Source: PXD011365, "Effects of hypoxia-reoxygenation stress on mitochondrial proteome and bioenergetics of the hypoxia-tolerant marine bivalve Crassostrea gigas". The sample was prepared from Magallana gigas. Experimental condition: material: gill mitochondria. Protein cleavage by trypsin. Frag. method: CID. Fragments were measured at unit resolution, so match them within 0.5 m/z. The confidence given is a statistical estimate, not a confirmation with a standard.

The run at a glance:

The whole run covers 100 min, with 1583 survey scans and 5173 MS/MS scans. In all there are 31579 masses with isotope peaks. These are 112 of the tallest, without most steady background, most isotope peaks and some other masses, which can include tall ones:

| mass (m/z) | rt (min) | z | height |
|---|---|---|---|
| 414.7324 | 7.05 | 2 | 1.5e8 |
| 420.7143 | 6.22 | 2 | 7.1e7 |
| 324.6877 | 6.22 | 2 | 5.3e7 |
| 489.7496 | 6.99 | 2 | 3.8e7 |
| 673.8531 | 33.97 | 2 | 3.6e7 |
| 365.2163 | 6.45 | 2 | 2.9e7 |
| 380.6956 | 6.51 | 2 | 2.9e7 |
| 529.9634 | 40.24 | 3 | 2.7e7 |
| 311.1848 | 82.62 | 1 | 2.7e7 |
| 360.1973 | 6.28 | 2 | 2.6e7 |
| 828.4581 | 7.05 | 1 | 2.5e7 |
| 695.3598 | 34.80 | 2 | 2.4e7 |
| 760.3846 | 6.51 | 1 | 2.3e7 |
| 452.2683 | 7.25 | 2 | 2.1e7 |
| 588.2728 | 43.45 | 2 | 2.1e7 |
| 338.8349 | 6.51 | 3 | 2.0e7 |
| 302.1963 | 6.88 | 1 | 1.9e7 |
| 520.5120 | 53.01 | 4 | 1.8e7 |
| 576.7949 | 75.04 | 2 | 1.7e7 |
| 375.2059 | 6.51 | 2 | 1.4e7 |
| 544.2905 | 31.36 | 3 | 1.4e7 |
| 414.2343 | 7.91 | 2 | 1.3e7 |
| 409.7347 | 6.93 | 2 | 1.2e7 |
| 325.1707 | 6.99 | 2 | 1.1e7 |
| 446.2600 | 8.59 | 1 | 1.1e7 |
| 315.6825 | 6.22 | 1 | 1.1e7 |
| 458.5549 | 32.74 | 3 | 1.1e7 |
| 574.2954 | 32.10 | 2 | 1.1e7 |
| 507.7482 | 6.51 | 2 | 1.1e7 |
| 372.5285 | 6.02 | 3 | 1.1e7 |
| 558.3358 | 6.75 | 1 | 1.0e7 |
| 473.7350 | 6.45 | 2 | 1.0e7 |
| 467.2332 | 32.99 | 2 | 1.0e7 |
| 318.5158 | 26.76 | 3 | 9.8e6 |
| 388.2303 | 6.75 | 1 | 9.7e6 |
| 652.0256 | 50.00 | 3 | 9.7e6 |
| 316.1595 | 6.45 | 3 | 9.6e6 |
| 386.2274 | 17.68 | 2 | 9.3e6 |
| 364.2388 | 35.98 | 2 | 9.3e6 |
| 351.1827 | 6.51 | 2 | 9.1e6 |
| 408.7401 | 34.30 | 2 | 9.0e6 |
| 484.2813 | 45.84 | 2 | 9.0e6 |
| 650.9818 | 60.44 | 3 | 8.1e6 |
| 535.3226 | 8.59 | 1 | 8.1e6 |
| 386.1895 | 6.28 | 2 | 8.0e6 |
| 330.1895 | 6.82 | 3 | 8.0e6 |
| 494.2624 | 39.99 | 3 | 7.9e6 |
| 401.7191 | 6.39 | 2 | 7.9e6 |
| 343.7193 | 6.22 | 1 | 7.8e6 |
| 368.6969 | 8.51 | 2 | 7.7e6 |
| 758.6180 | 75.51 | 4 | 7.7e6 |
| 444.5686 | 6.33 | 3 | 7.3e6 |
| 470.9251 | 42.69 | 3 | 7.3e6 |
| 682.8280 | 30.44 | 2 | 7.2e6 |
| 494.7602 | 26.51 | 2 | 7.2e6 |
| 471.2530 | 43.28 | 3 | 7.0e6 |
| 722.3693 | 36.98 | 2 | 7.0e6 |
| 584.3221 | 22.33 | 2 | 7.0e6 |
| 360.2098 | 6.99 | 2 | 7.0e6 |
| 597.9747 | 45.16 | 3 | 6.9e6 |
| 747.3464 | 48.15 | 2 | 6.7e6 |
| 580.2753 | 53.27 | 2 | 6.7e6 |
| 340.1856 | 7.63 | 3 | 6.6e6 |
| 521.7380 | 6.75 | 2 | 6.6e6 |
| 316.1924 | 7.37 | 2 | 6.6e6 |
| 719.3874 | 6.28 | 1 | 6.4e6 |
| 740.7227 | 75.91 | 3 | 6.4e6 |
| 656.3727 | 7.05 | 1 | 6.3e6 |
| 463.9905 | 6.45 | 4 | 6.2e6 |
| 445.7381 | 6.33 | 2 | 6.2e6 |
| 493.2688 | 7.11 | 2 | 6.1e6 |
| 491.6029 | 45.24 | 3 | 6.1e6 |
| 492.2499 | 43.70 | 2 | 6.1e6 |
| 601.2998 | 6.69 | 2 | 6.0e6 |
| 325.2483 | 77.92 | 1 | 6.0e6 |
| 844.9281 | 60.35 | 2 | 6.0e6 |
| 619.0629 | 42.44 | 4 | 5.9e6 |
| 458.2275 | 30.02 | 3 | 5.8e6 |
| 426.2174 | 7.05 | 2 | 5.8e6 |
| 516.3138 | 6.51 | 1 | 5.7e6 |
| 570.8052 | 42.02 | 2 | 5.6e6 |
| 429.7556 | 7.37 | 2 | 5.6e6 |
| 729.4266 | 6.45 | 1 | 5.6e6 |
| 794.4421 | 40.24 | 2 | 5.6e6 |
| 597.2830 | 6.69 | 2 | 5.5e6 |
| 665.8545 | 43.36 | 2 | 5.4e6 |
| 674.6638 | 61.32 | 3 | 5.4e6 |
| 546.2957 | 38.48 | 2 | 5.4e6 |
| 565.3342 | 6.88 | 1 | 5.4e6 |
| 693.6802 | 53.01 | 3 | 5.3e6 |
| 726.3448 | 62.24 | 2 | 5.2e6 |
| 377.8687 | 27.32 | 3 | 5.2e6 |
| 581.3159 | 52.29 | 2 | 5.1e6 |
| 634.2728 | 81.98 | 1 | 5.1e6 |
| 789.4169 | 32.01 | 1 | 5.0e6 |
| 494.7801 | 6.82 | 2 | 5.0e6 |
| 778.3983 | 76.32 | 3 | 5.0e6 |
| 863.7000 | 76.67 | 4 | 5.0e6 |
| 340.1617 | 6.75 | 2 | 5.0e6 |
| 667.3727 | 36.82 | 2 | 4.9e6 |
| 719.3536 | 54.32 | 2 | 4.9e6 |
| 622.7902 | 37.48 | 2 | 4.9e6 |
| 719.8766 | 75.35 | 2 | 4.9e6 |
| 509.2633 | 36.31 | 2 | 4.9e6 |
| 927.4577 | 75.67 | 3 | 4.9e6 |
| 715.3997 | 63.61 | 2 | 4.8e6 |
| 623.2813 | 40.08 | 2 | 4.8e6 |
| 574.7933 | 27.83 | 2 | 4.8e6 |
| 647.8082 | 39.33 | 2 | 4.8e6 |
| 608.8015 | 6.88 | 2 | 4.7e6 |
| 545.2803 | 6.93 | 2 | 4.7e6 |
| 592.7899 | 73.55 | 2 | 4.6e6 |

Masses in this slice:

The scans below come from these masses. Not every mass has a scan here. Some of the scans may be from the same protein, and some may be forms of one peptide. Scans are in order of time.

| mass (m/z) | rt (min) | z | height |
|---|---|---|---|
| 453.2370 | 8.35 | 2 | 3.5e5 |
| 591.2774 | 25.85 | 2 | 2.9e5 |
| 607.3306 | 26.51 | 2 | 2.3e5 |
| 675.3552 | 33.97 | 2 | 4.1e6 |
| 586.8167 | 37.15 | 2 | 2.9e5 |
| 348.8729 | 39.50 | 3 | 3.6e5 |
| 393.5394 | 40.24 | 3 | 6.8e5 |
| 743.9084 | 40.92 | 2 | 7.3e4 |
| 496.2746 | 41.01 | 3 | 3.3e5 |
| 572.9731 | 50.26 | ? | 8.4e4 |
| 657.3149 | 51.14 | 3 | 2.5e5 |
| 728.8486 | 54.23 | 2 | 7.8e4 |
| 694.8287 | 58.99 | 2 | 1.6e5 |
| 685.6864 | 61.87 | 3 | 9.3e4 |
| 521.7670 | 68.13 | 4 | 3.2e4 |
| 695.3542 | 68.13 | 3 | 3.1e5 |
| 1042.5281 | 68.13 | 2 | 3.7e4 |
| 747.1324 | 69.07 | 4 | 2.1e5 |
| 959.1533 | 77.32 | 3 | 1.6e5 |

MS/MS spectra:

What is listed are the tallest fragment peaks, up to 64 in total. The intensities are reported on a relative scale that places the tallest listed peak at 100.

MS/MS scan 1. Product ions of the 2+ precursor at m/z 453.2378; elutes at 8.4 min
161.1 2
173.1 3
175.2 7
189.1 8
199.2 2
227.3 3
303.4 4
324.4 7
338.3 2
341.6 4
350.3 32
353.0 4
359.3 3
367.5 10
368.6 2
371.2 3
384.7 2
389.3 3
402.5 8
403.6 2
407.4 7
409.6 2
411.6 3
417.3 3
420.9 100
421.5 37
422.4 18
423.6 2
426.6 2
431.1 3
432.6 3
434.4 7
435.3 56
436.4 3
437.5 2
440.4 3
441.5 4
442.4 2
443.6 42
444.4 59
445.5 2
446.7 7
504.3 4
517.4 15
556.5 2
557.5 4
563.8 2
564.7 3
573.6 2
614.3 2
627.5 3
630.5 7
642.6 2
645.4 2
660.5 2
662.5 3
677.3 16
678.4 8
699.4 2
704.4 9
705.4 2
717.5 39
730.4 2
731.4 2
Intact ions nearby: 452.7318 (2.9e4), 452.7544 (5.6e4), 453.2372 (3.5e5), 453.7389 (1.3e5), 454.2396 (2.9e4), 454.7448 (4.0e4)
Peptide call: TSSLDVQR (confidence 99%)
Source protein: Dynein heavy chain 10, axonemal (CGI_10024887, K1R5R4, Magallana gigas)
Ions assigned:
175.2	y1+
189.1	b2+
303.4	y2+
371.2	b4-H2O+
389.3	b4+
444.4	parent-H2O++
504.3	b5+
517.4	y4+
630.5	y5+
717.5	y6+
731.4	b7+

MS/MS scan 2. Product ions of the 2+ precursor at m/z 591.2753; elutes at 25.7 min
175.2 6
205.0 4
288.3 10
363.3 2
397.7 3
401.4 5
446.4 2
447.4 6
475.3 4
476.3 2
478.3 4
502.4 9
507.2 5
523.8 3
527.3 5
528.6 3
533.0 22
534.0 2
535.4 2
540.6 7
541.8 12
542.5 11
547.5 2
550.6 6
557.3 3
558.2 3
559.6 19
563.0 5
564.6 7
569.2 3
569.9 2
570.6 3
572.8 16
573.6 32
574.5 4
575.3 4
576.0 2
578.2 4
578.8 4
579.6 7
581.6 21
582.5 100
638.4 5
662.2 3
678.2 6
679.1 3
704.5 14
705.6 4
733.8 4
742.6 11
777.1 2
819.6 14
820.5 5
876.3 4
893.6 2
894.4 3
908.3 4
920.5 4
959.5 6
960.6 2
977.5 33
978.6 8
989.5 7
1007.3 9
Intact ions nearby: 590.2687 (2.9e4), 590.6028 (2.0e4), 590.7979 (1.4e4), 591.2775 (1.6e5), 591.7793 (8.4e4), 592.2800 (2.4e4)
Peptide call: GM(ox)GTDDSTLIR (confidence 99%)
Source protein: Annexin (A0A8W8MRX7, Magallana gigas)
Ions assigned:
175.2	y1+
288.3	y2+
363.3	b4+
401.4	y3+
478.3	b5+
502.4	y4+
575.3	b6-H2O+
582.5	parent-H2O++
704.5	y6+
705.6	y6+ M+1
819.6	y7+
820.5	y7+ M+1
876.3	b9-H2O+
894.4	b9+
920.5	y8+
959.5	y9-H2O+
977.5	y9+
978.6	y9+ M+1
989.5	b10-H2O+

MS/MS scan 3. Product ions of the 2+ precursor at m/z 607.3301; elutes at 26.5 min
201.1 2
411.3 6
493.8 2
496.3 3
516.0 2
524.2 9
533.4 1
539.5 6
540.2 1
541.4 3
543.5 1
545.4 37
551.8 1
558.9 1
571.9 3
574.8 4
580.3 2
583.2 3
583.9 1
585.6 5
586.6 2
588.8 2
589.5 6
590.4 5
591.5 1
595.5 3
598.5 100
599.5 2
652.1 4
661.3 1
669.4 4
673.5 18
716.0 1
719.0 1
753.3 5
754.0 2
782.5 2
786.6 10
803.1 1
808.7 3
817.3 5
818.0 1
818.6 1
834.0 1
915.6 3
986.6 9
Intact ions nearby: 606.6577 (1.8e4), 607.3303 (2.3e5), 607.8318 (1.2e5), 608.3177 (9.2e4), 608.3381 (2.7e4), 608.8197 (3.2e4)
Peptide call: QVAEIQPSSVR (confidence 99%)
Source protein: Vacuolar protein sorting-associated protein 13A (A0A8W8JIM8, Magallana gigas)
Ions assigned:
411.3	b4-NH3+
524.2	b5-NH3+
541.4	b5+
545.4	y5+
598.5	parent-H2O++
669.4	b6+
673.5	y6+
786.6	y7+
915.6	y8+
986.6	y9+

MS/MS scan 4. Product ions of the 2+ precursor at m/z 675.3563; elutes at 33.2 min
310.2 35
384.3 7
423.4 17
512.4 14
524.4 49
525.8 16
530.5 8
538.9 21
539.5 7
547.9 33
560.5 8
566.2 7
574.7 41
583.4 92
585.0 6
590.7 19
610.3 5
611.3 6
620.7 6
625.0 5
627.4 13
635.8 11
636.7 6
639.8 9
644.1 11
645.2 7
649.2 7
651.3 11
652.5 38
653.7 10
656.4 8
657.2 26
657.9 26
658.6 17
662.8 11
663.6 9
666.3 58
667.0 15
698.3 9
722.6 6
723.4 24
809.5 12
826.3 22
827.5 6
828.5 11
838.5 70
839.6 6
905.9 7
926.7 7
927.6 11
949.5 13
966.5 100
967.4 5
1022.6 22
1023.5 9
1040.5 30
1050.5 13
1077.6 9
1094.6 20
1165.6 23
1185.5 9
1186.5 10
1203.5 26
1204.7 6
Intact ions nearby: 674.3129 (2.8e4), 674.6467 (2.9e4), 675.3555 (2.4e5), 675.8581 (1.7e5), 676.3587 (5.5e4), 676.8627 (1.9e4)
Peptide call: ALAQQDAQTLYK (confidence 99%)
Source protein: Annexin (A0A8W8MRX7, Magallana gigas)
Ions assigned:
310.2	y2+
384.3	b4+
423.4	y3+
512.4	b5+
524.4	y4+
547.9	y9++
583.4	y10++
610.3	b6-NH3+
627.4	b6+
639.8	y11++
652.5	y5+
653.7	y5+ M+1
666.3	parent-H2O++
698.3	b7+
723.4	y6+
809.5	b8-NH3+
826.3	b8+
838.5	y7+
839.6	y7+ M+1
927.6	b9+
949.5	y8-NH3+
966.5	y8+
967.4	y8+ M+1
1022.6	b10-H2O+
1023.5	b10-H2O+ M+1
1040.5	b10+
1077.6	y9-NH3+
1094.6	y9+
1165.6	y10+
1203.5	b11+
1204.7	b11+ M+1

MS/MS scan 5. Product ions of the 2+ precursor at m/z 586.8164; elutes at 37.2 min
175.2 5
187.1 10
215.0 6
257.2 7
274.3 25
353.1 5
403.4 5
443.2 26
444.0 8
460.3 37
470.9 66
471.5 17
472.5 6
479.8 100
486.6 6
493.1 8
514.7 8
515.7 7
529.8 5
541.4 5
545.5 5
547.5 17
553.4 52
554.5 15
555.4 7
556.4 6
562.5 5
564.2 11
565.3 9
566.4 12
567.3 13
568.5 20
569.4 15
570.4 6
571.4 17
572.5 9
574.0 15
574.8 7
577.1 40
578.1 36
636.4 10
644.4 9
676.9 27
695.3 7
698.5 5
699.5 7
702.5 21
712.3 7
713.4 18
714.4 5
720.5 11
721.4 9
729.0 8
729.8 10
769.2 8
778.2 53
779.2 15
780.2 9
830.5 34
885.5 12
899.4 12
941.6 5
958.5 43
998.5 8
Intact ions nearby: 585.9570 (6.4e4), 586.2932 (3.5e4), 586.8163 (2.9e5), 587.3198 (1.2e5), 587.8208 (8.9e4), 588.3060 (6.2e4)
Peptide call: TIQQIEGEVR (confidence 99%)
Source protein: Dynein heavy chain 10, axonemal (CGI_10024887, K1R5R4, Magallana gigas)
Ions assigned:
175.2	y1+
187.1	a2+
257.2	y2-NH3+
274.3	y2+
403.4	y3+
443.2	a4+ or y4-NH3+
460.3	y4+
479.8	y8++
566.4	b5-H2O+
567.3	b5-NH3+
702.5	y6+
713.4	b6+
714.4	b6+ M+1
830.5	y7+
899.4	b8+
958.5	y8+
998.5	b9+

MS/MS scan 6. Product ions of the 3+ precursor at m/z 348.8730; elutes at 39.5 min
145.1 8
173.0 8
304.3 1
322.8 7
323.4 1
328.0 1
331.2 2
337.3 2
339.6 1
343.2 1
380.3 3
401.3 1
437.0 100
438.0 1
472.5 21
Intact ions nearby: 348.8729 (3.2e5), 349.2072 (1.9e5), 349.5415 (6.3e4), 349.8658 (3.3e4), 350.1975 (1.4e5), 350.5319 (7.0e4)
Peptide call: TAIDIDKLR (confidence 99%)
Source protein: Dynein heavy chain 10, axonemal (CGI_10024887, K1R5R4, Magallana gigas)
Ions assigned:
145.1	a2+
173.0	b2+
322.8	y5++
380.3	y6++
437.0	y7++
472.5	y8++

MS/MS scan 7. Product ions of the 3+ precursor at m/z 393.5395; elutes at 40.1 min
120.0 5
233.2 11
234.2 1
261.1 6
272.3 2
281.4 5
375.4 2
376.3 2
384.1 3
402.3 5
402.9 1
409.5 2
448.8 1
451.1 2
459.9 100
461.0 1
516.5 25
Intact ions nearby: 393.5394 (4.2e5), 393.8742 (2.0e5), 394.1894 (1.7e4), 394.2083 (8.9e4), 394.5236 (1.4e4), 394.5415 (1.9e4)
Peptide call: FLDISNNDLK (confidence 90%)
Source protein: Uncharacterized protein (A0A8W8M3U3, Magallana gigas)
Ions assigned:
233.2	a2+
261.1	b2+
375.4	y3+
376.3	b3+
402.3	y7++
459.9	y8++
516.5	y9++

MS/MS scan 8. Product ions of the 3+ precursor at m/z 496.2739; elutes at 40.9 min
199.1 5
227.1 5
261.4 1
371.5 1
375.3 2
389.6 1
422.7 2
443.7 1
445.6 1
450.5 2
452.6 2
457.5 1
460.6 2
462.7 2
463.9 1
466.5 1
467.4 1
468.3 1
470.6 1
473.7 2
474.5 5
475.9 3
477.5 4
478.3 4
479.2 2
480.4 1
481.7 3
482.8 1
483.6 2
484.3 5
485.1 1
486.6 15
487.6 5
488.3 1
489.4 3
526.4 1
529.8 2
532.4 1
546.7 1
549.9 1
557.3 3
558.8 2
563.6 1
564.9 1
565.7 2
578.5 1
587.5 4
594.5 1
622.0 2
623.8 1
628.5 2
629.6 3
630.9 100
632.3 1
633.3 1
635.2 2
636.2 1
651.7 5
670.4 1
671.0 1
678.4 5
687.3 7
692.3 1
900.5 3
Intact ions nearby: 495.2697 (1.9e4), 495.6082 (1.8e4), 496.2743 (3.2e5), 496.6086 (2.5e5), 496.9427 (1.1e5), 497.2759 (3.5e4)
Peptide call: LISDVDKEIVNNK (confidence 99%)
Source protein: Dynein heavy chain 10, axonemal (CGI_10024887, K1R5R4, Magallana gigas)
Ions assigned:
199.1	a2+
227.1	b2+
474.5	y4+
529.8	y9++
630.9	y11++
900.5	b8+

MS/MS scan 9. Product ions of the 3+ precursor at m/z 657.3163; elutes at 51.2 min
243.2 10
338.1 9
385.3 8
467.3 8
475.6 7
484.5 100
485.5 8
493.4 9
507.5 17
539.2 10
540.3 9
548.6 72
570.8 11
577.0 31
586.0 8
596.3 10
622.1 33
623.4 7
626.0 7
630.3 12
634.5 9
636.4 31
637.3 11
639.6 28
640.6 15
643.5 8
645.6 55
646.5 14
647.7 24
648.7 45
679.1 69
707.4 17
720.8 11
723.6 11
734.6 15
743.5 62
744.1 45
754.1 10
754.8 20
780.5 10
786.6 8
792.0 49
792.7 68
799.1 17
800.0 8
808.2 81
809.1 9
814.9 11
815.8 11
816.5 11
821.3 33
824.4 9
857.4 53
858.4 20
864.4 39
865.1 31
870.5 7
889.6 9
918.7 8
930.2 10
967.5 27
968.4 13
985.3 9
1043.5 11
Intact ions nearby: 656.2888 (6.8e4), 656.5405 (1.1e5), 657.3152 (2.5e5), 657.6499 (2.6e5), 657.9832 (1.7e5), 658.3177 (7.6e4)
Peptide call: ELLEENFKPYAENAM(ox)R (confidence 99%)
Source protein: Dynein heavy chain 10, axonemal (CGI_10024887, K1R5R4, Magallana gigas)
Ions assigned:
243.2	b2+
467.3	b4-H2O+
475.6	y8-H2O++
484.5	y8++
493.4	b8-H2O++
507.5	y4+
539.2	y13+++ or y9-H2O++
548.6	y9++
577.0	y14+++
622.1	y10++
623.4	b10-H2O++
636.4	y5+
637.3	y5+ M+1
679.1	y11++
707.4	y6+
723.6	b12-H2O++
743.5	y12++
780.5	b13-H2O++
808.2	y13++
857.4	b7-H2O+
858.4	b7-H2O+ M+1
864.4	y14++
870.5	y7+
889.6	b15-H2O++
967.5	y8+
968.4	y8+ M+1

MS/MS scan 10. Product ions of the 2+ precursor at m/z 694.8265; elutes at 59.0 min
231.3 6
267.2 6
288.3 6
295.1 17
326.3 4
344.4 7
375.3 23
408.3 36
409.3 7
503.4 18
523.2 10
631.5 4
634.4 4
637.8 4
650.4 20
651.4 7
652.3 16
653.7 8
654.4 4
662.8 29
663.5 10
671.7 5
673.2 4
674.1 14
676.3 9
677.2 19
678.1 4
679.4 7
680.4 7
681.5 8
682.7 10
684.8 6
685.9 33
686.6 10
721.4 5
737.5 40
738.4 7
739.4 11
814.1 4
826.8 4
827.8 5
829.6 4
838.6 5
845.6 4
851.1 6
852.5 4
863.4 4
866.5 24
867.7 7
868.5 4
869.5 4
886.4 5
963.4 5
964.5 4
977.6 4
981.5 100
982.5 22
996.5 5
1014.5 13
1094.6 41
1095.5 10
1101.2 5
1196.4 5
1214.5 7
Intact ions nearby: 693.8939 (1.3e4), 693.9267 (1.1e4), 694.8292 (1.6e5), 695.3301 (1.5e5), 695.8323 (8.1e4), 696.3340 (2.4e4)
Peptide call: M(ox)FIDESFQSLR (confidence 99%)
Source protein: Dynein heavy chain 10, axonemal (CGI_10024887, K1R5R4, Magallana gigas)
Ions assigned:
267.2	a2+
288.3	y2+
295.1	b2+
375.3	y3+
408.3	b3+
409.3	b3+ M+1
503.4	y4+
523.2	b4+
634.4	b5-H2O+
650.4	y5+
651.4	y5+ M+1
652.3	b5+
685.9	parent-H2O++
721.4	b6-H2O+
737.5	y6+
738.4	y6+ M+1
739.4	b6+
866.5	y7+
867.7	y7+ M+1
886.4	b7+
963.4	y8-H2O+
981.5	y8+
982.5	y8+ M+1
996.5	b8-H2O+
1014.5	b8+
1094.6	y9+
1095.5	y9+ M+1
1214.5	b10+

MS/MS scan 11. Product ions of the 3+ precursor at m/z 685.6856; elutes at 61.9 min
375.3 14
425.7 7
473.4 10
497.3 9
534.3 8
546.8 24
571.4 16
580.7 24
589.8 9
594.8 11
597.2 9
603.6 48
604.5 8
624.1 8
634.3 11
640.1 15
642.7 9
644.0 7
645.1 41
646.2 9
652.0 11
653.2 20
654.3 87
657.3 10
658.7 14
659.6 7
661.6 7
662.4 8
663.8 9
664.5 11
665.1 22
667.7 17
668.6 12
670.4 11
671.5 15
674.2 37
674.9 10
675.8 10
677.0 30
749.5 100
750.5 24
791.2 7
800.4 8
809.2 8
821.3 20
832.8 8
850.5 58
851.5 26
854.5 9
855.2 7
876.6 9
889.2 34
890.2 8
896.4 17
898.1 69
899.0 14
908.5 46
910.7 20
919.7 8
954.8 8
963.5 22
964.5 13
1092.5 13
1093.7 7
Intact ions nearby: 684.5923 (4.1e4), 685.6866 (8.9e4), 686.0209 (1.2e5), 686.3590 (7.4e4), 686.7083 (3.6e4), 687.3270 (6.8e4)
Peptide call: M(ox)ISADKFSPVLTPFSAEAK (confidence 99%)
Source protein: Vacuolar protein sorting-associated protein 13A (A0A8W8JIM8, Magallana gigas)
Ions assigned:
375.3	y7++
425.7	y8++
497.3	b9++
534.3	b5+
546.8	b10++
580.7	y11++
603.6	b11++
624.1	y12++
634.3	y6-H2O+ or a6+
645.1	b12-H2O++
654.3	b12++
662.4	b6+
749.5	y7+
750.5	y7+ M+1
850.5	y8+
851.5	y8+ M+1
854.5	y16++
896.4	b8+
898.1	y17++
910.7	b17-H2O++
919.7	b17++
954.8	y18++
963.5	y9+
964.5	y9+ M+1
1092.5	b10+
1093.7	b10+ M+1

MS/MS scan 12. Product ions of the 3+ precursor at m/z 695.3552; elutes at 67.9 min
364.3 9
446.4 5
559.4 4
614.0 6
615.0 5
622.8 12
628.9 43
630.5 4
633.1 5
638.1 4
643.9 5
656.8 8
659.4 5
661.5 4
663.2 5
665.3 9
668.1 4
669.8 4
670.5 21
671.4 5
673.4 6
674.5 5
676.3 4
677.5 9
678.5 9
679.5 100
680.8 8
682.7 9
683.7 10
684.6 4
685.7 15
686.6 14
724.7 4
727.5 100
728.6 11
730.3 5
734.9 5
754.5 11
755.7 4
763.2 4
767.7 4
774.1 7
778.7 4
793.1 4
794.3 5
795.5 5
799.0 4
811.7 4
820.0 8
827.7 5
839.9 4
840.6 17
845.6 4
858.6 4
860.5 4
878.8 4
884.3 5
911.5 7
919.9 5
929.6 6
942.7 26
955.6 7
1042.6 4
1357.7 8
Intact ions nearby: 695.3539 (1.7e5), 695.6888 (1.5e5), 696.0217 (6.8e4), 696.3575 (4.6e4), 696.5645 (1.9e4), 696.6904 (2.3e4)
Peptide call: EKADAEESLAEALPALEAAR (confidence 99%)
Source protein: Dynein heavy chain 10, axonemal (CGI_10024887, K1R5R4, Magallana gigas)
Ions assigned:
364.3	y7++
446.4	y4+
559.4	y5+
622.8	b12++
630.5	y6+
656.8	y13++
670.5	b13-H2O++
679.5	b13++
727.5	y7+
728.6	y7+ M+1
754.5	b15-H2O++
820.0	b16++
840.6	y8+
860.5	b8+
1357.7	b13+

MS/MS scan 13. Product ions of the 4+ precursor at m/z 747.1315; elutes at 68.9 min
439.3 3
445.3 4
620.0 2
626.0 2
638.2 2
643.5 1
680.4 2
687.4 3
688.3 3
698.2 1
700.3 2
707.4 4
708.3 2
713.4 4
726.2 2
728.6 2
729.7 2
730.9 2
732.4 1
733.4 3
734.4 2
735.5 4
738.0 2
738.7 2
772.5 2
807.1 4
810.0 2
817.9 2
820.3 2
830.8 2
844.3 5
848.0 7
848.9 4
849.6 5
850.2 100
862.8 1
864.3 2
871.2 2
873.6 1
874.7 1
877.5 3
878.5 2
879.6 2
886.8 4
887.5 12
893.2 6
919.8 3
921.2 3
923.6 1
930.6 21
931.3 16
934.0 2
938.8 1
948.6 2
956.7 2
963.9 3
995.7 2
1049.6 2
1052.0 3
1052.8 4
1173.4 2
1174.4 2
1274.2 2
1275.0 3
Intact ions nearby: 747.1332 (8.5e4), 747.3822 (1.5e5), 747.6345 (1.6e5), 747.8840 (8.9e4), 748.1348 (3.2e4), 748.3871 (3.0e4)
Peptide call: PVIEPPSEFDEKDEPKVTAGIFDIGQK (confidence 99%)
Source protein: Uncharacterized protein (CGI_10015848, K1Q412, Magallana gigas)
Ions assigned:
445.3	y4+
687.4	y13++
707.4	y6+
708.3	y6+ M+1
807.1	b14++
849.6	b8+
850.2	y23+++
877.5	y8+
878.5	y8+ M+1
930.6	y9-H2O+ or y25+++
995.7	y18++
1049.6	y10+
1274.2	y23++

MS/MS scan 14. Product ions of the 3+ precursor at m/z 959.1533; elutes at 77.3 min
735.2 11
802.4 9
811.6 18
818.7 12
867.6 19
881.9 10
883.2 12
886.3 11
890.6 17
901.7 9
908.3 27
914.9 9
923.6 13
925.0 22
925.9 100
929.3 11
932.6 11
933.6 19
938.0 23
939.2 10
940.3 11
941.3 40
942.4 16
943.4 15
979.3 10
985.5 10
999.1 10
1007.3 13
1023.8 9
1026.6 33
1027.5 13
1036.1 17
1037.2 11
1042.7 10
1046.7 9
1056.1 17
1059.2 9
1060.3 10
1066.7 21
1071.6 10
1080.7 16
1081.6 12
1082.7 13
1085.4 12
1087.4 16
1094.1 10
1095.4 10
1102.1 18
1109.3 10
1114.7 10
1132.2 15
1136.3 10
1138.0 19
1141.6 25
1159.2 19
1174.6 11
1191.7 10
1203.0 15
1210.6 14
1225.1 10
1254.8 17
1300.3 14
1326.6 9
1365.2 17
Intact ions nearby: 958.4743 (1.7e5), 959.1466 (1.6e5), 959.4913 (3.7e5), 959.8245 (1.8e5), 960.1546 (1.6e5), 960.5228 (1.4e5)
Peptide call: YGFPFLFKDVDEYIDPVIDNVLEK (confidence 90%)
Source protein: Dynein heavy chain 10, axonemal (CGI_10024887, K1R5R4, Magallana gigas)
Ions assigned:
811.6	b13++
925.9	b15++
1023.8	b17++
1026.6	y9+
1027.5	y9+ M+1
1141.6	y10+
1254.8	y11+ or y21++
1365.2	b23++

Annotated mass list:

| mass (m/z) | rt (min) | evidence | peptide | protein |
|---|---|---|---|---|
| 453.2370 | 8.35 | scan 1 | TSSLDVQR | Dynein heavy chain 10, axonemal (K1R5R4) |
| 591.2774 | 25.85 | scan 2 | GM(ox)GTDDSTLIR | Annexin (A0A8W8MRX7) |
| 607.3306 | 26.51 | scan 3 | QVAEIQPSSVR | Vacuolar protein sorting-associated protein 13A (A0A8W8JIM8) |
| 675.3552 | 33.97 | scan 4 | ALAQQDAQTLYK | Annexin (A0A8W8MRX7) |
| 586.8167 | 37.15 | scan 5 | TIQQIEGEVR | Dynein heavy chain 10, axonemal (K1R5R4) |
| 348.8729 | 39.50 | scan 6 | TAIDIDKLR | Dynein heavy chain 10, axonemal (K1R5R4) |
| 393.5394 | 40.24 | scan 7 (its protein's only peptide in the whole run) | FLDISNNDLK | Uncharacterized protein (A0A8W8M3U3) (rests on one peptide) |
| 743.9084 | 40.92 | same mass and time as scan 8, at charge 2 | LISDVDKEIVNNK | Dynein heavy chain 10, axonemal (K1R5R4) |
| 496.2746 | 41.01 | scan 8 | LISDVDKEIVNNK | Dynein heavy chain 10, axonemal (K1R5R4) |
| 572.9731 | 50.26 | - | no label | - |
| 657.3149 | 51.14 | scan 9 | ELLEENFKPYAENAM(ox)R | Dynein heavy chain 10, axonemal (K1R5R4) |
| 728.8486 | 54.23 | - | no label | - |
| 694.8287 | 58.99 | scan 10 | M(ox)FIDESFQSLR | Dynein heavy chain 10, axonemal (K1R5R4) |
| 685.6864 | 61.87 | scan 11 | M(ox)ISADKFSPVLTPFSAEAK | Vacuolar protein sorting-associated protein 13A (A0A8W8JIM8) |
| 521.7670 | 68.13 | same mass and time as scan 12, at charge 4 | EKADAEESLAEALPALEAAR | Dynein heavy chain 10, axonemal (K1R5R4) |
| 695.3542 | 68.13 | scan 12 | EKADAEESLAEALPALEAAR | Dynein heavy chain 10, axonemal (K1R5R4) |
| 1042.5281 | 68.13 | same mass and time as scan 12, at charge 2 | EKADAEESLAEALPALEAAR | Dynein heavy chain 10, axonemal (K1R5R4) |
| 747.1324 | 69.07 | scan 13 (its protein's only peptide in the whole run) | PVIEPPSEFDEKDEPKVTAGIFDIGQK | Uncharacterized protein (K1Q412) (rests on one peptide) |
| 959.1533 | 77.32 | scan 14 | YGFPFLFKDVDEYIDPVIDNVLEK | Dynein heavy chain 10, axonemal (K1R5R4) |

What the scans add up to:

- Scans 1, 5, 6, 8, 9, 10, 12 and 14: 8 peptides of Dynein heavy chain 10, axonemal (CGI_10024887, K1R5R4, Magallana gigas). These scans cover residues 350-359, 690-700, 2730-2737, 2938-2950, 2953-2968, 3363-3382, 3720-3743 and 3882-3890 of its 5116 residues.
- Scans 2 and 4: 2 peptides of Annexin (A0A8W8MRX7, Magallana gigas). These scans cover residues 457-468 and 548-558 of its 605 residues.
- Scans 3 and 11: 2 peptides of Vacuolar protein sorting-associated protein 13A (A0A8W8JIM8, Magallana gigas). These scans cover residues 253-271 and 1309-1319 of its 3517 residues.